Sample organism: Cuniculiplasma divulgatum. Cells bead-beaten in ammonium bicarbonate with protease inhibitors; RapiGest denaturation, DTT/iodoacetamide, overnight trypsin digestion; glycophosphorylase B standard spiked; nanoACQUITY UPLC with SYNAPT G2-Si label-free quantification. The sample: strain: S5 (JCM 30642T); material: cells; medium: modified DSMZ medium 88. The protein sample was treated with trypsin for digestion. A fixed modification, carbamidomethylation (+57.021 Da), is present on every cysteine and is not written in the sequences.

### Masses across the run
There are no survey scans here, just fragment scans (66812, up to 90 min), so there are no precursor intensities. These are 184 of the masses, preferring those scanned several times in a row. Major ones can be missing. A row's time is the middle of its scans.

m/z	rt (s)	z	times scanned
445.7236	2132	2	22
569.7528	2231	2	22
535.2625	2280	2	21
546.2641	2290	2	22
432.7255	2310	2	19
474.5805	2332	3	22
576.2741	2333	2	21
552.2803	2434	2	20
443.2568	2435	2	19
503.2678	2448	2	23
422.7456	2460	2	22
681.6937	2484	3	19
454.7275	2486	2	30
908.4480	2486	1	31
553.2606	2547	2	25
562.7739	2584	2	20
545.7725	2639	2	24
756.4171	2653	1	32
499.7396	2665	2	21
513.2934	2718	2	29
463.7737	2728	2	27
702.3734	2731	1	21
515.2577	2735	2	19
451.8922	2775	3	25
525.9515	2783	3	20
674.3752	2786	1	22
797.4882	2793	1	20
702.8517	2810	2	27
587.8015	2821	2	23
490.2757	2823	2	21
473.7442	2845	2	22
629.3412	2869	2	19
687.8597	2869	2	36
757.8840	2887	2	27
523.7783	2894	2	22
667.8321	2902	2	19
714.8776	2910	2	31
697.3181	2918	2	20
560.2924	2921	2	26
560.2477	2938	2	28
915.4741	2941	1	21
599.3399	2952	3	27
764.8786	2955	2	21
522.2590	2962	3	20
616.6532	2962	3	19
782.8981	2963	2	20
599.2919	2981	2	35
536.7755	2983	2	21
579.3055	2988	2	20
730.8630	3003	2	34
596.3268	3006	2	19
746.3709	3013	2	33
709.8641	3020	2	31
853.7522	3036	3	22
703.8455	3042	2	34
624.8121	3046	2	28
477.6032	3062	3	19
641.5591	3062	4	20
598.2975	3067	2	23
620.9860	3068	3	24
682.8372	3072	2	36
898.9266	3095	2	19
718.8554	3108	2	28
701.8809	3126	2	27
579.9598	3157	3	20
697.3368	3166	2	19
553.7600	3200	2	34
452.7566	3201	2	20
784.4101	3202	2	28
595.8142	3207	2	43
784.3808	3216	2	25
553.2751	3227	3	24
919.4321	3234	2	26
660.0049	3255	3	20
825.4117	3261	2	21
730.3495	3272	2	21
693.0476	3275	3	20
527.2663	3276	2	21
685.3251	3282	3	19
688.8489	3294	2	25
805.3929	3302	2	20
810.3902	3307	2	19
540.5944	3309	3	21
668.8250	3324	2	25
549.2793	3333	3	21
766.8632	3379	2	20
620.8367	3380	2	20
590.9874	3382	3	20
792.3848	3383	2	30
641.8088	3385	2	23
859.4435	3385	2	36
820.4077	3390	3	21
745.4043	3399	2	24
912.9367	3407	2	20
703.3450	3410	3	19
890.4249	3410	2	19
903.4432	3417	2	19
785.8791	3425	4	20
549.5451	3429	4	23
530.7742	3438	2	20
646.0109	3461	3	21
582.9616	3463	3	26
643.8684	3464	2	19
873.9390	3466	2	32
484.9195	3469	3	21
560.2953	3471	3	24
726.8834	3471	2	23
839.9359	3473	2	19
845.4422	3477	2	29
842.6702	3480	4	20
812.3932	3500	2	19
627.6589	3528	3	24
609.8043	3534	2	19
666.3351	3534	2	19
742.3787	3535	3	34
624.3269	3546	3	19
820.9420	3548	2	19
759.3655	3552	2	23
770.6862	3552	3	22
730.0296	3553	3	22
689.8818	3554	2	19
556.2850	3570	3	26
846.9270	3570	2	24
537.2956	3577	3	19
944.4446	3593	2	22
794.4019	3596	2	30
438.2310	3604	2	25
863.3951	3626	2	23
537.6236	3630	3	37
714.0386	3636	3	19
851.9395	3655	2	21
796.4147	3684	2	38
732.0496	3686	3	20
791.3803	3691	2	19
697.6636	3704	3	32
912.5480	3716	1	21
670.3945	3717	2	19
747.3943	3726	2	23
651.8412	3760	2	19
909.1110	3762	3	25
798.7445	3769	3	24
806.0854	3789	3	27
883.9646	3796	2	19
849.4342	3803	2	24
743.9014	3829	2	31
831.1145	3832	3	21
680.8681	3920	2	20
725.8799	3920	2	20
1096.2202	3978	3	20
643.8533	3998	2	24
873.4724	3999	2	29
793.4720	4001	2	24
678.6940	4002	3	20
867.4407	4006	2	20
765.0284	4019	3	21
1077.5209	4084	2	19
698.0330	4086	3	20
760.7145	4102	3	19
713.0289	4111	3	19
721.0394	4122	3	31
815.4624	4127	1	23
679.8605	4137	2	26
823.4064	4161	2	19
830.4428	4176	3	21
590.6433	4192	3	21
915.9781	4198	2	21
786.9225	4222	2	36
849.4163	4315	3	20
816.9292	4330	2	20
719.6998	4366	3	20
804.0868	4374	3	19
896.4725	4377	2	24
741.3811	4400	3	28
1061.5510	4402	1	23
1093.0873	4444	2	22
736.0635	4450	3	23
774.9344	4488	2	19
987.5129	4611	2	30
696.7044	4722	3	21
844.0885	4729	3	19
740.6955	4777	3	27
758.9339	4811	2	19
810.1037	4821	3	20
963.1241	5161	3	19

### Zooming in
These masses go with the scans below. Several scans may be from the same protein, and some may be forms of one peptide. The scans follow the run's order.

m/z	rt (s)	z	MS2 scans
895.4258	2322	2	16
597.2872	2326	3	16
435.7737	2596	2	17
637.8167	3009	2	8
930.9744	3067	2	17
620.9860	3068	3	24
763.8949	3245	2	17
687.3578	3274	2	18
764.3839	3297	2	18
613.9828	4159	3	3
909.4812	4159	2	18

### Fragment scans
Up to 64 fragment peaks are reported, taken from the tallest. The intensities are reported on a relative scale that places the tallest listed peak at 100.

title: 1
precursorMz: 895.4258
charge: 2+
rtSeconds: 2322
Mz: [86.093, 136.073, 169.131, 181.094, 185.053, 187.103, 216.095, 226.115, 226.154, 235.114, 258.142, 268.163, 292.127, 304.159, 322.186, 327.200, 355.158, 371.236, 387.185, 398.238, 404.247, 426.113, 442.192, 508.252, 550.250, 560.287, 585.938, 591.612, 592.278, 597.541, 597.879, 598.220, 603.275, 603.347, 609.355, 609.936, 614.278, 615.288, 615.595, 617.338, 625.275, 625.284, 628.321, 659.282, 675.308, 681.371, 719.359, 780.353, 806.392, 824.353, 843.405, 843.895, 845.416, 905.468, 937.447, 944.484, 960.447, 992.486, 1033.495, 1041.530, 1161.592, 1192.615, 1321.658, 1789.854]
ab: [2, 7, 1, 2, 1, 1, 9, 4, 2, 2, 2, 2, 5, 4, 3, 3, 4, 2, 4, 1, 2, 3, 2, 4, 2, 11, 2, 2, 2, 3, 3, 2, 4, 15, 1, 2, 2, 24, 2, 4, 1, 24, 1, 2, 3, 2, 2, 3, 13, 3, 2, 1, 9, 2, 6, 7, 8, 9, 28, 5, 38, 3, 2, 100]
Candidate: NEPQESISVSEADKEK (90%)
Fragment matches: 1789.854: parent+ | 806.392: y7+ | 216.095: a2+ | 992.486: y9+ | 1192.615: y11+ | 780.353: b7-H2O+ | 1321.658: y12+ | 404.247: y3+ | 258.142: y2-H2O+ | 905.468: y8+ | 719.359: y6+

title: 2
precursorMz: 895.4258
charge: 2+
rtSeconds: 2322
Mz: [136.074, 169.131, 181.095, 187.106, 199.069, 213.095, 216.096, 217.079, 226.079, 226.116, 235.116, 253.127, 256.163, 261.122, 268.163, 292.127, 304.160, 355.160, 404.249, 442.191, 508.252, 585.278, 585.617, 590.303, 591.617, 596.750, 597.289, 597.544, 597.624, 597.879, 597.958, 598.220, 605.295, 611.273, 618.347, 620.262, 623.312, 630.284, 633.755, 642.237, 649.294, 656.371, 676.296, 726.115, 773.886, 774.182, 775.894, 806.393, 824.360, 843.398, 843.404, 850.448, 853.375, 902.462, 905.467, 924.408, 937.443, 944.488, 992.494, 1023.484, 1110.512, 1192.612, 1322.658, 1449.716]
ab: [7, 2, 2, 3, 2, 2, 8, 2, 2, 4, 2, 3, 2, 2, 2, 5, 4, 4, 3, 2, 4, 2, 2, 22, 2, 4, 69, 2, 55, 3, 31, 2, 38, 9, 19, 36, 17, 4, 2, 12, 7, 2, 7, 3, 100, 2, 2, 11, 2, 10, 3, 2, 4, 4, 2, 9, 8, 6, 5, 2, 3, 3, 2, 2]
The same precursor as scan 1 and at about the same time. Shared peaks include scan 1's y3+, y7+, y8+, y9+ and y11+.
Candidate: NEPQESISVSEADKEK (99%)
Fragment matches: 773.886: y14++ | 806.393: y7+ | 216.096: a2+ | 992.494: y9+ | 1192.612: y11+ | 404.249: y3+ | 1449.716: y13+ | 905.467: y8+

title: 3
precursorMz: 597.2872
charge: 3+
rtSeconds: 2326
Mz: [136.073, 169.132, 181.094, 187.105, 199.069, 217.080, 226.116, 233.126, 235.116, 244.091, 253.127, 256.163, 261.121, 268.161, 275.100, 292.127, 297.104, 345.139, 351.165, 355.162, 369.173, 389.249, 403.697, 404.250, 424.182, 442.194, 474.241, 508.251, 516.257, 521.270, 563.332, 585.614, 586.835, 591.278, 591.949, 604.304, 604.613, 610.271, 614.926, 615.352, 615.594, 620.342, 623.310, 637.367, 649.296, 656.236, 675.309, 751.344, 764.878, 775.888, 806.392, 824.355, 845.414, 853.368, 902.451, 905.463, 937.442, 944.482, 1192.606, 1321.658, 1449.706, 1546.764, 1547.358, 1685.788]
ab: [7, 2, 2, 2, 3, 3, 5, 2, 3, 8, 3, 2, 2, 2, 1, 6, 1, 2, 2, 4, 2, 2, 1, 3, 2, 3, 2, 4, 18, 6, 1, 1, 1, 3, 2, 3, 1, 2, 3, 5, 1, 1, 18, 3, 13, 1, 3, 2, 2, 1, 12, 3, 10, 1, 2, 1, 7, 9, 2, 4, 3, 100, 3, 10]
The same neutral mass as scan 1, in a different charge state and at about the same time. The peaks in common include scan 1's y3+, y7+, y8+, y11+ and y12+.
Candidate: NEPQESISVSEADKEK (90%)
Fragment matches: 1546.764: y14+ | 516.257: y14+++ | 806.392: y7+ | 244.091: b2+ | 226.116: int PQ | 1321.658: y12+ | 355.162: int EPQ | 442.194: int PQES | 404.250: y3+ | 591.278: parent-H2O+++ | 1449.706: y13+ | 1192.606: y11+ | 764.878: y14-H2O++ | 345.139: int QES | 905.463: y8+ | 403.697: y7++

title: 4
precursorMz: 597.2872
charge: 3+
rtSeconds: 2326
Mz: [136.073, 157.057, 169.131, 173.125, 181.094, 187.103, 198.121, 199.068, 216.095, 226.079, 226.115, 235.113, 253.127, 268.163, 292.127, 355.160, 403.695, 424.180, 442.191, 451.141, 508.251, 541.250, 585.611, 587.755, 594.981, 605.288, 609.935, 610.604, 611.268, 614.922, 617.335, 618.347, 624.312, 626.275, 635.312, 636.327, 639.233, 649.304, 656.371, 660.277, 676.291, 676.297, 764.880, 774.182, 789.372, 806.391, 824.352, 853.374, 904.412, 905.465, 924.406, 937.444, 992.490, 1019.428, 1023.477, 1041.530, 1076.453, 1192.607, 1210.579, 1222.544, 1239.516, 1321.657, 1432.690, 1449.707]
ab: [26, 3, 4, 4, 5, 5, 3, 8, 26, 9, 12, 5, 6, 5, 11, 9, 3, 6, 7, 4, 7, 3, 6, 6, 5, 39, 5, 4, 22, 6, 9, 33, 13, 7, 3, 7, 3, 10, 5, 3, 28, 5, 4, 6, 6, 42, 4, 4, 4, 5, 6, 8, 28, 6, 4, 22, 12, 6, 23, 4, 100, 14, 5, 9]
Same precursor as scan 3 and at about the same time. Shared peaks include scan 3's y7+, y7++, y8+, y11+, y12+ and y13+.
Candidate: NEPQESISVSEADKEK (90%)
Fragment matches: 806.391: y7+ | 992.490: y9+ | 1321.657: y12+ | 355.160: int EPQ | 1449.707: y13+ | 442.191: int PQES | 789.372: y7-NH3+ | 1192.607: y11+ | 1432.690: y13-NH3+ | 905.465: y8+ | 764.880: y14-H2O++ | 403.695: y7++

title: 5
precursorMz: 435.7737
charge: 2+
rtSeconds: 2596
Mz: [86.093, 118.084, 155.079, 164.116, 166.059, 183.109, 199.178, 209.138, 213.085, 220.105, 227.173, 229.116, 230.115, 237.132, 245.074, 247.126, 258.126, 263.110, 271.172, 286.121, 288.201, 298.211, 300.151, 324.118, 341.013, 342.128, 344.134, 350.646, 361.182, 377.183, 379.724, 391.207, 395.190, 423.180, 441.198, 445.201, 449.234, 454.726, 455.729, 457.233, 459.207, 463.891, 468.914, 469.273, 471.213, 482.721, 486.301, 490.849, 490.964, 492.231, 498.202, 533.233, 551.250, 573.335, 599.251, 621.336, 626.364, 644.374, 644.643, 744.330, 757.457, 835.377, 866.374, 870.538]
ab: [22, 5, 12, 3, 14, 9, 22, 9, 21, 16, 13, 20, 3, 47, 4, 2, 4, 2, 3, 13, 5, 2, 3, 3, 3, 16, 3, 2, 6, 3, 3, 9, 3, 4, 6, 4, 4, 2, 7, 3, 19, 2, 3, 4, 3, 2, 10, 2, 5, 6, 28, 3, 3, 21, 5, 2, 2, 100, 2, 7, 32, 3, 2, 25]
Candidate: ILASPTIR (99%)
Fragment matches: 644.374: y6+ | 757.457: y7+ | 870.538: parent+ | 199.178: a2+ | 573.335: y5+ | 227.173: b2+ | 486.301: y4+ | 288.201: y2+ | 469.273: y4-NH3+ | 271.172: y2-NH3+ | 626.364: y6-H2O+ | 298.211: b3+

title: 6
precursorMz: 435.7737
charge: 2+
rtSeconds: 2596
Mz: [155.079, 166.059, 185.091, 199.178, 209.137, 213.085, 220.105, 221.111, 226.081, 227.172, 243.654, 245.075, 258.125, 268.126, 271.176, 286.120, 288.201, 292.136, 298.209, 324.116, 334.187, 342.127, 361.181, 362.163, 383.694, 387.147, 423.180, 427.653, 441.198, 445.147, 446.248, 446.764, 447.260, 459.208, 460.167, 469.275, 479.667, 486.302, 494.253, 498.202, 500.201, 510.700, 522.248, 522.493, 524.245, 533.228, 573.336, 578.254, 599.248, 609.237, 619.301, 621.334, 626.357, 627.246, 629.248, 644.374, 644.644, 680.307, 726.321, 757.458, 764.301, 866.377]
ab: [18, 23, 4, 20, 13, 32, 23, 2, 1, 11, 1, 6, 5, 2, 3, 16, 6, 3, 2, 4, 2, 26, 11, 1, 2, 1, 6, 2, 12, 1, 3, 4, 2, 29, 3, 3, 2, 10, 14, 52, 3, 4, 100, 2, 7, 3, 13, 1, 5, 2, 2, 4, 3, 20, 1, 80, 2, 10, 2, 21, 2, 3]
The same precursor as scan 5 and at about the same time. Shared peaks include scan 5's b2+, b3+, y2+, y4+, y5+, y6+ and y7+.
Candidate: ILASPTIR (99%)
Fragment matches: 644.374: y6+ | 757.458: y7+ | 199.178: a2+ | 573.336: y5+ | 227.172: b2+ | 486.302: y4+ | 288.201: y2+ | 626.357: y6-H2O+ | 271.176: y2-NH3+ | 469.275: y4-NH3+ | 298.209: b3+ | 243.654: y4++

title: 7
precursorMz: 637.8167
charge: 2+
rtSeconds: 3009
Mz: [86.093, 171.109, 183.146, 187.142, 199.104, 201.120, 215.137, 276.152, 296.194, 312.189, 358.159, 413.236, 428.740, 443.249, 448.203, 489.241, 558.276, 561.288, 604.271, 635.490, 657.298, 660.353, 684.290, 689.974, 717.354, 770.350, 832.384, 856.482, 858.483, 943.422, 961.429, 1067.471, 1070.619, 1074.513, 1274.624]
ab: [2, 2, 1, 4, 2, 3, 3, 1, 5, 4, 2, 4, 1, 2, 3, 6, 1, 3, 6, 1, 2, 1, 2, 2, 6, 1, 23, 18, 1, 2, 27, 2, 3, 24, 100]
Candidate: VTLEDLDNAER (99%)
Fragment matches: 1274.624: parent+ | 961.429: y8+ | 1074.513: y9+ | 832.384: y7+ | 489.241: y4+ | 717.354: y6+ | 604.271: y5+ | 296.194: b3-H2O+ | 201.120: b2+ | 943.422: y8-H2O+ | 443.249: b4+ | 358.159: int LED | 558.276: b5+

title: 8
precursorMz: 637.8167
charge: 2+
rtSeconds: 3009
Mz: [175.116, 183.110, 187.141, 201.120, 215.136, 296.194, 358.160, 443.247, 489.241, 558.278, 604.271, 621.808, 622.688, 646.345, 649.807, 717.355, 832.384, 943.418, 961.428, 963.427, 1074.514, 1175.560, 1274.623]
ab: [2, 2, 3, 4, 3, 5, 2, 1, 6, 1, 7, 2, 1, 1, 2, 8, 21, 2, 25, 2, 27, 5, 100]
Same precursor as scan 7 and at about the same time. The peaks in common include scan 7's b4+, b5+, y4+, y5+, y6+, y7+, y8+ and y9+.
Candidate: VTLEDLDNAER (99%)
Fragment matches: 1274.623: parent+ | 1074.514: y9+ | 961.428: y8+ | 832.384: y7+ | 717.355: y6+ | 604.271: y5+ | 489.241: y4+ | 1175.560: y10+ | 296.194: b3-H2O+ | 201.120: b2+ | 175.116: y1+ | 943.418: y8-H2O+ | 358.160: int LED | 183.110: b2-H2O+ | 443.247: b4+ | 558.278: b5+

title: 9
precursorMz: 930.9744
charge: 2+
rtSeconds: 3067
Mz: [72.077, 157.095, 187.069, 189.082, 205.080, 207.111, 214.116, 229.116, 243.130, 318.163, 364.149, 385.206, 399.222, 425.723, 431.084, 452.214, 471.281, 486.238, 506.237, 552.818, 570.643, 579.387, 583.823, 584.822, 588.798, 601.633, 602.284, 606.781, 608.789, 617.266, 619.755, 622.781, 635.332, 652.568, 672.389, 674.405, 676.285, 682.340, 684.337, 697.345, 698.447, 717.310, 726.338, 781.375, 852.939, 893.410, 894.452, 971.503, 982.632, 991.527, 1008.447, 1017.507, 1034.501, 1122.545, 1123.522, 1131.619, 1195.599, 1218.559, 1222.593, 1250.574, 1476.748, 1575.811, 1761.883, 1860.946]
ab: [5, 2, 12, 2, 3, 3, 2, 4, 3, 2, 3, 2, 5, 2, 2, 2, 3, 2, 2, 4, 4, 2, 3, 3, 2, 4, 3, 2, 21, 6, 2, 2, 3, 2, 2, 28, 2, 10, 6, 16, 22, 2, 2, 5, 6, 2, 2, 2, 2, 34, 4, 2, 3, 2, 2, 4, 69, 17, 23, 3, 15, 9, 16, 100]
Candidate: VGEVIIEIDDGSKTEEK (90%)
Fragment matches: 1860.946: parent+ | 1761.883: y16+ | 1476.748: y13+ | 682.340: y12++ | 1575.811: y14+ | 617.266: y11-NH3++ | 852.939: y15++ | 1008.447: y9+ | 1250.574: y11+ | 893.410: y8+ | 157.095: b2+ | 385.206: b4+ | 506.237: y4+

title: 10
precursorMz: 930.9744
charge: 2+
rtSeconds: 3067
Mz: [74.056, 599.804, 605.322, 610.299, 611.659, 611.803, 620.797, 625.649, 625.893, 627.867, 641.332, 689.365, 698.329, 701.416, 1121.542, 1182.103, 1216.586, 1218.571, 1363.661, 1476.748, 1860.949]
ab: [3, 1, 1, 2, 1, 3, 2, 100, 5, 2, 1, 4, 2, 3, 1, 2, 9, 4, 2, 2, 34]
Candidate: VGEVIIEIDDGSKTEEK (60%)
Fragment matches: 1860.949: parent+ | 1363.661: y12+ | 1476.748: y13+ | 1121.542: y10+

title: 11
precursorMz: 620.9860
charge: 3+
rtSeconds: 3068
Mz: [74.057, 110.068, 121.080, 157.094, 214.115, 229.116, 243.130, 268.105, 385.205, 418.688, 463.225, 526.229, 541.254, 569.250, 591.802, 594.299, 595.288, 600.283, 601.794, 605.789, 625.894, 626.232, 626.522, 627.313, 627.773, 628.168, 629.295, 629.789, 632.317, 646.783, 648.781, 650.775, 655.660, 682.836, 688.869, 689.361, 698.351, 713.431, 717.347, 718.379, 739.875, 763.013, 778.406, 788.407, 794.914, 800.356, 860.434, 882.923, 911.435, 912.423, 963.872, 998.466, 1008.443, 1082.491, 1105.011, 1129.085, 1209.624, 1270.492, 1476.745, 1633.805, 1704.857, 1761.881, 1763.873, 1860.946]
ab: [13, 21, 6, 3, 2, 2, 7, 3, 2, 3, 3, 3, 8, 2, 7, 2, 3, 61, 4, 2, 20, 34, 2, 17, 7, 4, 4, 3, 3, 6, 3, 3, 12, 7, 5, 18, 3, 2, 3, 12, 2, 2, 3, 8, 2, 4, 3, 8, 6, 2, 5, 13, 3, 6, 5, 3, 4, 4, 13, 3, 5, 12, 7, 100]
The same neutral mass as scan 9, at another charge and at about the same time. Recurring here: that scan's b4+, y9+, y13+ and y16+.
Candidate: VGEVIIEIDDGSKTEEK (90%)
Fragment matches: 1860.946: parent+ | 1476.745: y13+ | 1761.881: y16+ | 788.407: y14++ | 1704.857: y15+ | 778.406: y7+ | 1008.443: y9+ | 385.205: b4+

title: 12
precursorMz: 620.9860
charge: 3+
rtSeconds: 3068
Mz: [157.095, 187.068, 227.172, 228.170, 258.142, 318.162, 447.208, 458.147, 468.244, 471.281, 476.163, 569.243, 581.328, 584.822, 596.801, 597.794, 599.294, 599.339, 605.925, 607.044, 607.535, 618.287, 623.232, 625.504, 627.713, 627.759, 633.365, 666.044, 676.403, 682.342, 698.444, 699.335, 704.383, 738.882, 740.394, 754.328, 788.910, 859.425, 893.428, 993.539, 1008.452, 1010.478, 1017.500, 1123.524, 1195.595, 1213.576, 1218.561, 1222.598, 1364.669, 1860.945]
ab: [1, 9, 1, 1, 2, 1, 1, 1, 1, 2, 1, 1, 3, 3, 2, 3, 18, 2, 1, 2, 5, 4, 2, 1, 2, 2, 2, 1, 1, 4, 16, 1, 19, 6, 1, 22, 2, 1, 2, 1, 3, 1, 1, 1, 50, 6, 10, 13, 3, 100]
The same neutral mass as scan 9, in a different charge state and at about the same time. Recurring here: that scan's b2+, y8+, y9+ and y12++.
Candidate: VGEVIIEIDDGSKTEEK (90%)
Fragment matches: 1860.945: parent+ | 738.882: y13++ | 682.342: y12++ | 1008.452: y9+ | 893.428: y8+ | 258.142: a3+ | 157.095: b2+ | 447.208: y8++

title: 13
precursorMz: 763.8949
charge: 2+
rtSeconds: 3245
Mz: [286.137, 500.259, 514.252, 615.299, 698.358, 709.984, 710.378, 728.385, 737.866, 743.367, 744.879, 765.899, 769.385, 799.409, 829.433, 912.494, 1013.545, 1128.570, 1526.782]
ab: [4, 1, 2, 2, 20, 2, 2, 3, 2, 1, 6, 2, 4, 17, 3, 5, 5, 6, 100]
Candidate: GIDLDTITPTGPNGR (99%)
Fragment matches: 1526.782: parent+ | 698.358: y7+ | 799.409: y8+ | 1128.570: y11+ | 912.494: y9+ | 1013.545: y10+ | 286.137: b3+ | 728.385: b7+ | 829.433: b8+ | 615.299: b6+ | 710.378: b7-H2O+ | 514.252: b5+ | 500.259: y5+

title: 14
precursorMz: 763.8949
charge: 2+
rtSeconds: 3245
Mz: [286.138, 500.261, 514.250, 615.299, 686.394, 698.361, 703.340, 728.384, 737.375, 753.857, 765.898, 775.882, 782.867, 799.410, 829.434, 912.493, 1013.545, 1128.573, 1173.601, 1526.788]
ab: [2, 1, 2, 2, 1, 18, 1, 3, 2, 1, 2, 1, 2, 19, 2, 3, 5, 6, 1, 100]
The same precursor as scan 13 and at about the same time. Recurring here: that scan's b7+, b8+, y5+, y7+, y8+, y9+, y10+ and y11+.
Candidate: GIDLDTITPTGPNGR (99%)
Fragment matches: 1526.788: parent+ | 799.410: y8+ | 698.361: y7+ | 1128.573: y11+ | 1013.545: y10+ | 912.493: y9+ | 728.384: b7+ | 286.138: b3+ | 829.434: b8+ | 615.299: b6+ | 514.250: b5+ | 500.261: y5+

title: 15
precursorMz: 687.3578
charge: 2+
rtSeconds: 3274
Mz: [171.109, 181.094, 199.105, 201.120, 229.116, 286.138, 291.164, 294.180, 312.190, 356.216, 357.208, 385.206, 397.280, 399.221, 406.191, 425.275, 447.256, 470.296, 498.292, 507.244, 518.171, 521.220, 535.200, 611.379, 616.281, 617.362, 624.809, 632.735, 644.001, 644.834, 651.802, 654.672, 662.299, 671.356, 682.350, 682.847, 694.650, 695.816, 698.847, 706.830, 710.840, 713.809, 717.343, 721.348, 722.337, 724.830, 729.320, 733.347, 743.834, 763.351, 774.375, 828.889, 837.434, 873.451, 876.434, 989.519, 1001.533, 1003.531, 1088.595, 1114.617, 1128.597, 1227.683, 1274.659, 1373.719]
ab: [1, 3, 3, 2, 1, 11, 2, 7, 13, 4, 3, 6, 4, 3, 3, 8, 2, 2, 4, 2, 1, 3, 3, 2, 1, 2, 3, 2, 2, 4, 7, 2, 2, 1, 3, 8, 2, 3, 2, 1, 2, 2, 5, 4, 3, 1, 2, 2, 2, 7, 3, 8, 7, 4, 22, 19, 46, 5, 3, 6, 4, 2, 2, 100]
Relative to scan 9, this peptide measures about 487.23 Da lighter. Shared peaks include that scan's b4+. Moved by the same mass: that scan's y9+ to 521.220 (y5+ here), y11+ to 763.351 (y7+ here), y13+ to 989.519 (y9+ here), y14+ to 1088.595 (y10+ here), y16+ to 1274.659 (y12+ here).
Candidate: VGEVIIEIDDGSK (99%)
Fragment matches: 1373.719: parent+ | 876.434: y8+ | 989.519: y9+ | 286.138: b3+ | 763.351: y7+ | 385.206: b4+ | 498.292: b5+ | 356.216: int IIE | 521.220: y5+ | 1088.595: y10+ | 406.191: y4+ | 291.164: y3+ | 1274.659: y12+ | 470.296: a5+ | 611.379: b6+

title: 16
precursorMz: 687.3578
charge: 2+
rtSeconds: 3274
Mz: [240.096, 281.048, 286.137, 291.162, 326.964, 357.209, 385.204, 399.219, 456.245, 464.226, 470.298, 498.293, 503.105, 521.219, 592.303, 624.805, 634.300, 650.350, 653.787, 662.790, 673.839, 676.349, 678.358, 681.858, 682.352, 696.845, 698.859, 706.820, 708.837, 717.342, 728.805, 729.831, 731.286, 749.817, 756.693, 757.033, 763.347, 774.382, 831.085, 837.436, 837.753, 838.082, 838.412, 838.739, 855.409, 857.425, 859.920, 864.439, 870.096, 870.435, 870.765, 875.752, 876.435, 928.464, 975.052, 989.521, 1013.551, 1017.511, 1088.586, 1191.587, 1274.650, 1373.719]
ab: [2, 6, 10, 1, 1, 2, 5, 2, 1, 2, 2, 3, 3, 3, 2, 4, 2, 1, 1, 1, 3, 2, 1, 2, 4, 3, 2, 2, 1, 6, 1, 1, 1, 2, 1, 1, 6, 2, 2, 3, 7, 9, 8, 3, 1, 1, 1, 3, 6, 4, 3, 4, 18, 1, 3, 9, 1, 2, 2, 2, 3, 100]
Same precursor as scan 15 and at about the same time. Recurring here: that scan's b5+, y3+, y5+, y7+, y8+, y9+, y10+ and y12+.
Candidate: VGEVIIEIDDGSK (99%)
Fragment matches: 1373.719: parent+ | 876.435: y8+ | 286.137: b3+ | 989.521: y9+ | 763.347: y7+ | 385.204: b4+ | 498.293: b5+ | 1274.650: y12+ | 521.219: y5+ | 634.300: y6+ | 470.298: a5+ | 1088.586: y10+ | 291.162: y3+ | 678.358: parent-H2O++

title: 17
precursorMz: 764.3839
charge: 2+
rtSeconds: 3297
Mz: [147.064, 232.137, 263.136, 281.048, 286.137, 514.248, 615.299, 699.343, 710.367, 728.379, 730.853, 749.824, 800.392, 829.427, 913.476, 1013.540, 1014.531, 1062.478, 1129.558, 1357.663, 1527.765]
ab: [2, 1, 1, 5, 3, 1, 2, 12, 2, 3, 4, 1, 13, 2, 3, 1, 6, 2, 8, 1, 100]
Compared with scan 13, the neutral mass is about 0.98 Da heavier. Recurring here: that scan's b3+, b5+, b6+, b7+ and b8+. Moved by the same mass: that scan's y7+ to 699.343, y8+ to 800.392, y9+ to 913.476, y10+ to 1014.531, y11+ to 1129.558.
Candidate: GIDLDTITPTGPN(deam)GR (90%)
Fragment matches: 1527.765: parent+ | 800.392: y8+ | 699.343: y7+ | 1129.558: y11+ | 1014.531: y10+ | 913.476: y9+ | 286.137: b3+ | 728.379: b7+ | 615.299: b6+ | 829.427: b8+ | 710.367: b7-H2O+ | 232.137: y2+ | 514.248: b5+ | 1357.663: y13+

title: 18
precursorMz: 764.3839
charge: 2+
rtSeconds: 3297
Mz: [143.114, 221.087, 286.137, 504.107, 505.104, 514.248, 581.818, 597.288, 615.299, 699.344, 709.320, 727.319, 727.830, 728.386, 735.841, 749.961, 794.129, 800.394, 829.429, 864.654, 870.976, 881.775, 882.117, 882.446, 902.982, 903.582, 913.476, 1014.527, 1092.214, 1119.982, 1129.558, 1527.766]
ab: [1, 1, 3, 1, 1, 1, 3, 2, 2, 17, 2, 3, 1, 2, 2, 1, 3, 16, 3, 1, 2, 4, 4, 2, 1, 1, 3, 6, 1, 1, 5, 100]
Same precursor as scan 17 and at about the same time. The peaks in common include that scan's b6+, b7+, b8+, y7+, y8+, y9+, y10+ and y11+.
Candidate: GIDLDTITPTGPN(deam)GR (70%)
Fragment matches: 1527.766: parent+ | 699.344: y7+ | 800.394: y8+ | 1014.527: y10+ | 1129.558: y11+ | 286.137: b3+ | 913.476: y9+ | 829.429: b8+ | 615.299: b6+ | 728.386: b7+ | 597.288: b6-H2O+ | 514.248: b5+

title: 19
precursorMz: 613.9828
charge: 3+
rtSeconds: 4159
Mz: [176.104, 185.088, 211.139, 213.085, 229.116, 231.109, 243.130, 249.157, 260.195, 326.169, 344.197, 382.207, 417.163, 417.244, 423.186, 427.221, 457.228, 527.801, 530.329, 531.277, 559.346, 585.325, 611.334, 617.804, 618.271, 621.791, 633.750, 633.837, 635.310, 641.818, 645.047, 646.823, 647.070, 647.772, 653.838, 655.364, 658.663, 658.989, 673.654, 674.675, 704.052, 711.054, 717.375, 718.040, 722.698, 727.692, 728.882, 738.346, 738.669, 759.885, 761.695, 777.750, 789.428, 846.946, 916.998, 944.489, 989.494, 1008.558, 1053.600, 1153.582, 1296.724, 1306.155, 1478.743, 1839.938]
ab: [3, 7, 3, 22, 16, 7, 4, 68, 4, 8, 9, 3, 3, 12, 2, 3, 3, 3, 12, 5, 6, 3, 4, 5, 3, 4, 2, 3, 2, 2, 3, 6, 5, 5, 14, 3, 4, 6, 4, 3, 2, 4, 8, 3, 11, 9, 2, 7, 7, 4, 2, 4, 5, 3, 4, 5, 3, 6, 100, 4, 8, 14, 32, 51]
Candidate: FTLPDIGEGVTEGEIIK and a sodium ion in place of a proton (+21.982 Da), position not fixed by the fragments (40%)
Fragment matches: 1839.938: parent+ | 1478.743: y14+ | 344.197: b3-H2O+ | 559.346: y5+ | 260.195: y2+ | 1153.582: y11+ | 633.837: y12++ | 846.946: y16++

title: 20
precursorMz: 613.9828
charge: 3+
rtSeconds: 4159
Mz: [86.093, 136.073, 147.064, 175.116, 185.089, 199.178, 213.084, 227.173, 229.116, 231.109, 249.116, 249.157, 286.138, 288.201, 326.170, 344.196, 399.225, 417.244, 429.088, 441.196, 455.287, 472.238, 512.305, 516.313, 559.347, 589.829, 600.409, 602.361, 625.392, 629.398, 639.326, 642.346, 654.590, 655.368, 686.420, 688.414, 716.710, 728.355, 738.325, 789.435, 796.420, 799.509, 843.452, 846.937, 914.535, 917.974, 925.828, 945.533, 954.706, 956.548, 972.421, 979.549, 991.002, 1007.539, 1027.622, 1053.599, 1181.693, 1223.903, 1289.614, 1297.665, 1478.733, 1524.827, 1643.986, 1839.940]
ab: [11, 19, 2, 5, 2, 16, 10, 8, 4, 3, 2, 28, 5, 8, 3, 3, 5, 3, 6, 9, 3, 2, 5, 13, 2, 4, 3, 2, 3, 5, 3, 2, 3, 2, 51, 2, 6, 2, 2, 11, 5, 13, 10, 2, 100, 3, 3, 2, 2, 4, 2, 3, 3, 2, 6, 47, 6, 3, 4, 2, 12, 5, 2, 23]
Candidate: FTLPDIGEGVTEGEIIK with a sodium ion in place of a proton (+21.982 Da) (unlocalised) (40%)
Fragment matches: 1839.940: parent+ | 1478.733: y14+ | 789.435: y7+ | 796.420: y15++ | 231.109: b2-H2O+ | 344.196: b3-H2O+ | 945.533: y9+ | 559.347: y5+ | 846.937: y16++

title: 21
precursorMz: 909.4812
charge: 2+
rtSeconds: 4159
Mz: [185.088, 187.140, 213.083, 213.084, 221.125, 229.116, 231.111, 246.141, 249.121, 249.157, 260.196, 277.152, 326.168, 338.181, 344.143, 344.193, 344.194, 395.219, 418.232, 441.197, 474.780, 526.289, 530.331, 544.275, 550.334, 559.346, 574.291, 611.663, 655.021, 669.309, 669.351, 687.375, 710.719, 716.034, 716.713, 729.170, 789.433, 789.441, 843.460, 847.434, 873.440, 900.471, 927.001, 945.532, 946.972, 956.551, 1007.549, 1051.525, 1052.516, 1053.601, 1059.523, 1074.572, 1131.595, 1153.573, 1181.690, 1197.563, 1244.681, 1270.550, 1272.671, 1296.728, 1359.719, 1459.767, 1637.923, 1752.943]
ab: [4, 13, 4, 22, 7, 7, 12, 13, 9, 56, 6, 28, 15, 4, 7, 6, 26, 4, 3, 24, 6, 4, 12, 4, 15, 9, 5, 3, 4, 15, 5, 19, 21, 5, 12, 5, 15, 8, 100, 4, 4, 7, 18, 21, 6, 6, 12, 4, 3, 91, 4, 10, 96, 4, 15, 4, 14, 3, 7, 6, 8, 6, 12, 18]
Candidate: FTLPDIGEGVTEGEIIK (99%)
Fragment matches: 1131.595: y11+ | 945.532: y9+ | 687.375: b6+ | 789.433: y7+ | 1244.681: y12+ | 231.111: b2-H2O+ | 1074.572: y10+ | 249.121: b2+ | 559.346: y5+ | 1359.719: y13+ | 900.471: parent-H2O++ | 260.196: y2+ | 574.291: b5+ | 873.440: b8+

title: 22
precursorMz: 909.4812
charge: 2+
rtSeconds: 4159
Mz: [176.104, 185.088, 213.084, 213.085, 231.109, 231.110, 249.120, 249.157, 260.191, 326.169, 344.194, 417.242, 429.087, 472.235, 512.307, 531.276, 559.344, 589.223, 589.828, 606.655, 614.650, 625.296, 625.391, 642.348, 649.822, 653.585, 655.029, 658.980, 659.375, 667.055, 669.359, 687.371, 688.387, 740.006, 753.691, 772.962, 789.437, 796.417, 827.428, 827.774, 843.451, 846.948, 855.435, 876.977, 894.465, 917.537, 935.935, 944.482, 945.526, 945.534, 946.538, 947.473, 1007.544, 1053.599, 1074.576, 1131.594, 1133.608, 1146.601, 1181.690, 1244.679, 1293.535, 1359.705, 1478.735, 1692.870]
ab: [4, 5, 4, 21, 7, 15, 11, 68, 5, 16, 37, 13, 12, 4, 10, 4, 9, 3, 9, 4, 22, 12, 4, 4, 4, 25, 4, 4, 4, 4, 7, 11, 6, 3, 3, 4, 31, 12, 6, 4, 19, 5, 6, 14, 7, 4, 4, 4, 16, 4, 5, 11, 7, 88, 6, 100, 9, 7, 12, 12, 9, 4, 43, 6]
The same precursor as scan 21 and at about the same time. The peaks in common include scan 21's b6+, y5+, y7+, y9+, y10+, y11+, y12+ and y13+.
Candidate: FTLPDIGEGVTEGEIIK (99%)
Fragment matches: 1131.594: y11+ | 344.194: b3-H2O+ | 789.437: y7+ | 326.169: int LPD | 945.526: y9+ | 231.110: b2-H2O+ | 1244.679: y12+ | 687.371: b6+ | 249.120: b2+ | 559.344: y5+ | 669.359: b6-H2O+ | 827.428: y16-NH3++ | 1074.576: y10+ | 855.435: b8-H2O+ | 688.387: y6+ | 946.538: y9+ isotope | 1359.705: y13+ | 659.375: a6+

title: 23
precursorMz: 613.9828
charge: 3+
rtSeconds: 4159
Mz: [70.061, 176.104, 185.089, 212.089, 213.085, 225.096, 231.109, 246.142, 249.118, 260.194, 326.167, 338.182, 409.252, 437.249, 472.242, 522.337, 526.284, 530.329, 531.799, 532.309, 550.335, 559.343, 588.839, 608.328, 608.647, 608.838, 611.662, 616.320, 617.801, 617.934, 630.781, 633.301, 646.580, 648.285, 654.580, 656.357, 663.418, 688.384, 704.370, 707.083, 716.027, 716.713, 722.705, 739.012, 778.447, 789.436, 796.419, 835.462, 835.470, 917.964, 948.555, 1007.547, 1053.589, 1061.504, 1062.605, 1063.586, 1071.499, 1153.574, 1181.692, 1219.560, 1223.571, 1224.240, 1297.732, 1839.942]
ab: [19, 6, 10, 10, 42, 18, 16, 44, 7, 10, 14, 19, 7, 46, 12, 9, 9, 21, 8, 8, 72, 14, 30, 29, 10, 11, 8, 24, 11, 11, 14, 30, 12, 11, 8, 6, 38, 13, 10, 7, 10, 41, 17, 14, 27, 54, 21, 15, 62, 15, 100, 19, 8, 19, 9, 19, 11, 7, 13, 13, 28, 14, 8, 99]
Candidate: FTLPDIGEGVTEGEIIK + a sodium ion in place of a proton (+21.982 Da) (site open) (40%)
Fragment matches: 1839.942: parent+ | 789.436: y7+ | 796.419: y15++ | 231.109: b2-H2O+ | 559.343: y5+ | 688.384: y6+ | 260.194: y2+ | 1153.574: y11+

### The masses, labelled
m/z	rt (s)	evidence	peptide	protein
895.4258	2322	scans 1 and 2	NEPQESISVSEADKEK	2-oxoacid dehydrogenase multienzyme complex, dihydrolipoyl acyltransferase (E2) component (A0A1N5SJK6)
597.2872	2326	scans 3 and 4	NEPQESISVSEADKEK	2-oxoacid dehydrogenase multienzyme complex, dihydrolipoyl acyltransferase (E2) component (A0A1N5SJK6)
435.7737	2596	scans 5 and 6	ILASPTIR	2-oxoacid dehydrogenase multienzyme complex, dihydrolipoyl acyltransferase (E2) component (A0A1N5SJK6)
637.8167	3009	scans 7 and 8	VTLEDLDNAER	2-oxoacid dehydrogenase multienzyme complex, dihydrolipoyl acyltransferase (E2) component (A0A1N5SJK6)
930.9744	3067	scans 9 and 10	VGEVIIEIDDGSKTEEK	2-oxoacid dehydrogenase multienzyme complex, dihydrolipoyl acyltransferase (E2) component (A0A1N5SJK6)
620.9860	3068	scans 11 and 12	VGEVIIEIDDGSKTEEK	2-oxoacid dehydrogenase multienzyme complex, dihydrolipoyl acyltransferase (E2) component (A0A1N5SJK6)
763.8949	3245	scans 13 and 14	GIDLDTITPTGPNGR	2-oxoacid dehydrogenase multienzyme complex, dihydrolipoyl acyltransferase (E2) component (A0A1N5SJK6)
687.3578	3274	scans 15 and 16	VGEVIIEIDDGSK	2-oxoacid dehydrogenase multienzyme complex, dihydrolipoyl acyltransferase (E2) component (A0A1N5SJK6)
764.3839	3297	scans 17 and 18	GIDLDTITPTGPN(deam)GR	2-oxoacid dehydrogenase multienzyme complex, dihydrolipoyl acyltransferase (E2) component (A0A1N5SJK6)
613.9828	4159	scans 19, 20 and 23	FTLPDIGEGVTEGEIIK, carrying a sodium ion in place of a proton (+21.982 Da) at an undetermined site (only a guess)	2-oxoacid dehydrogenase multienzyme complex, dihydrolipoyl acyltransferase (E2) component (A0A1N5SJK6), if the peptide is right
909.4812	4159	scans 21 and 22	FTLPDIGEGVTEGEIIK	2-oxoacid dehydrogenase multienzyme complex, dihydrolipoyl acyltransferase (E2) component (A0A1N5SJK6)

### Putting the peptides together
- Scans 1, 2, 3, 4, 5, 6, 7, 8, 9, 11, 12, 13, 14, 15, 16, 17, 21 and 22: 7 peptides of 2-oxoacid dehydrogenase multienzyme complex, dihydrolipoyl acyltransferase (E2) component (CSP5_0254, A0A1N5SJK6). These scans cover residues 4-20, 68-84, 94-109, 124-131 and 138-163 of its 462 residues. Scans 10, 18, 19, 20 and 23 may belong here too.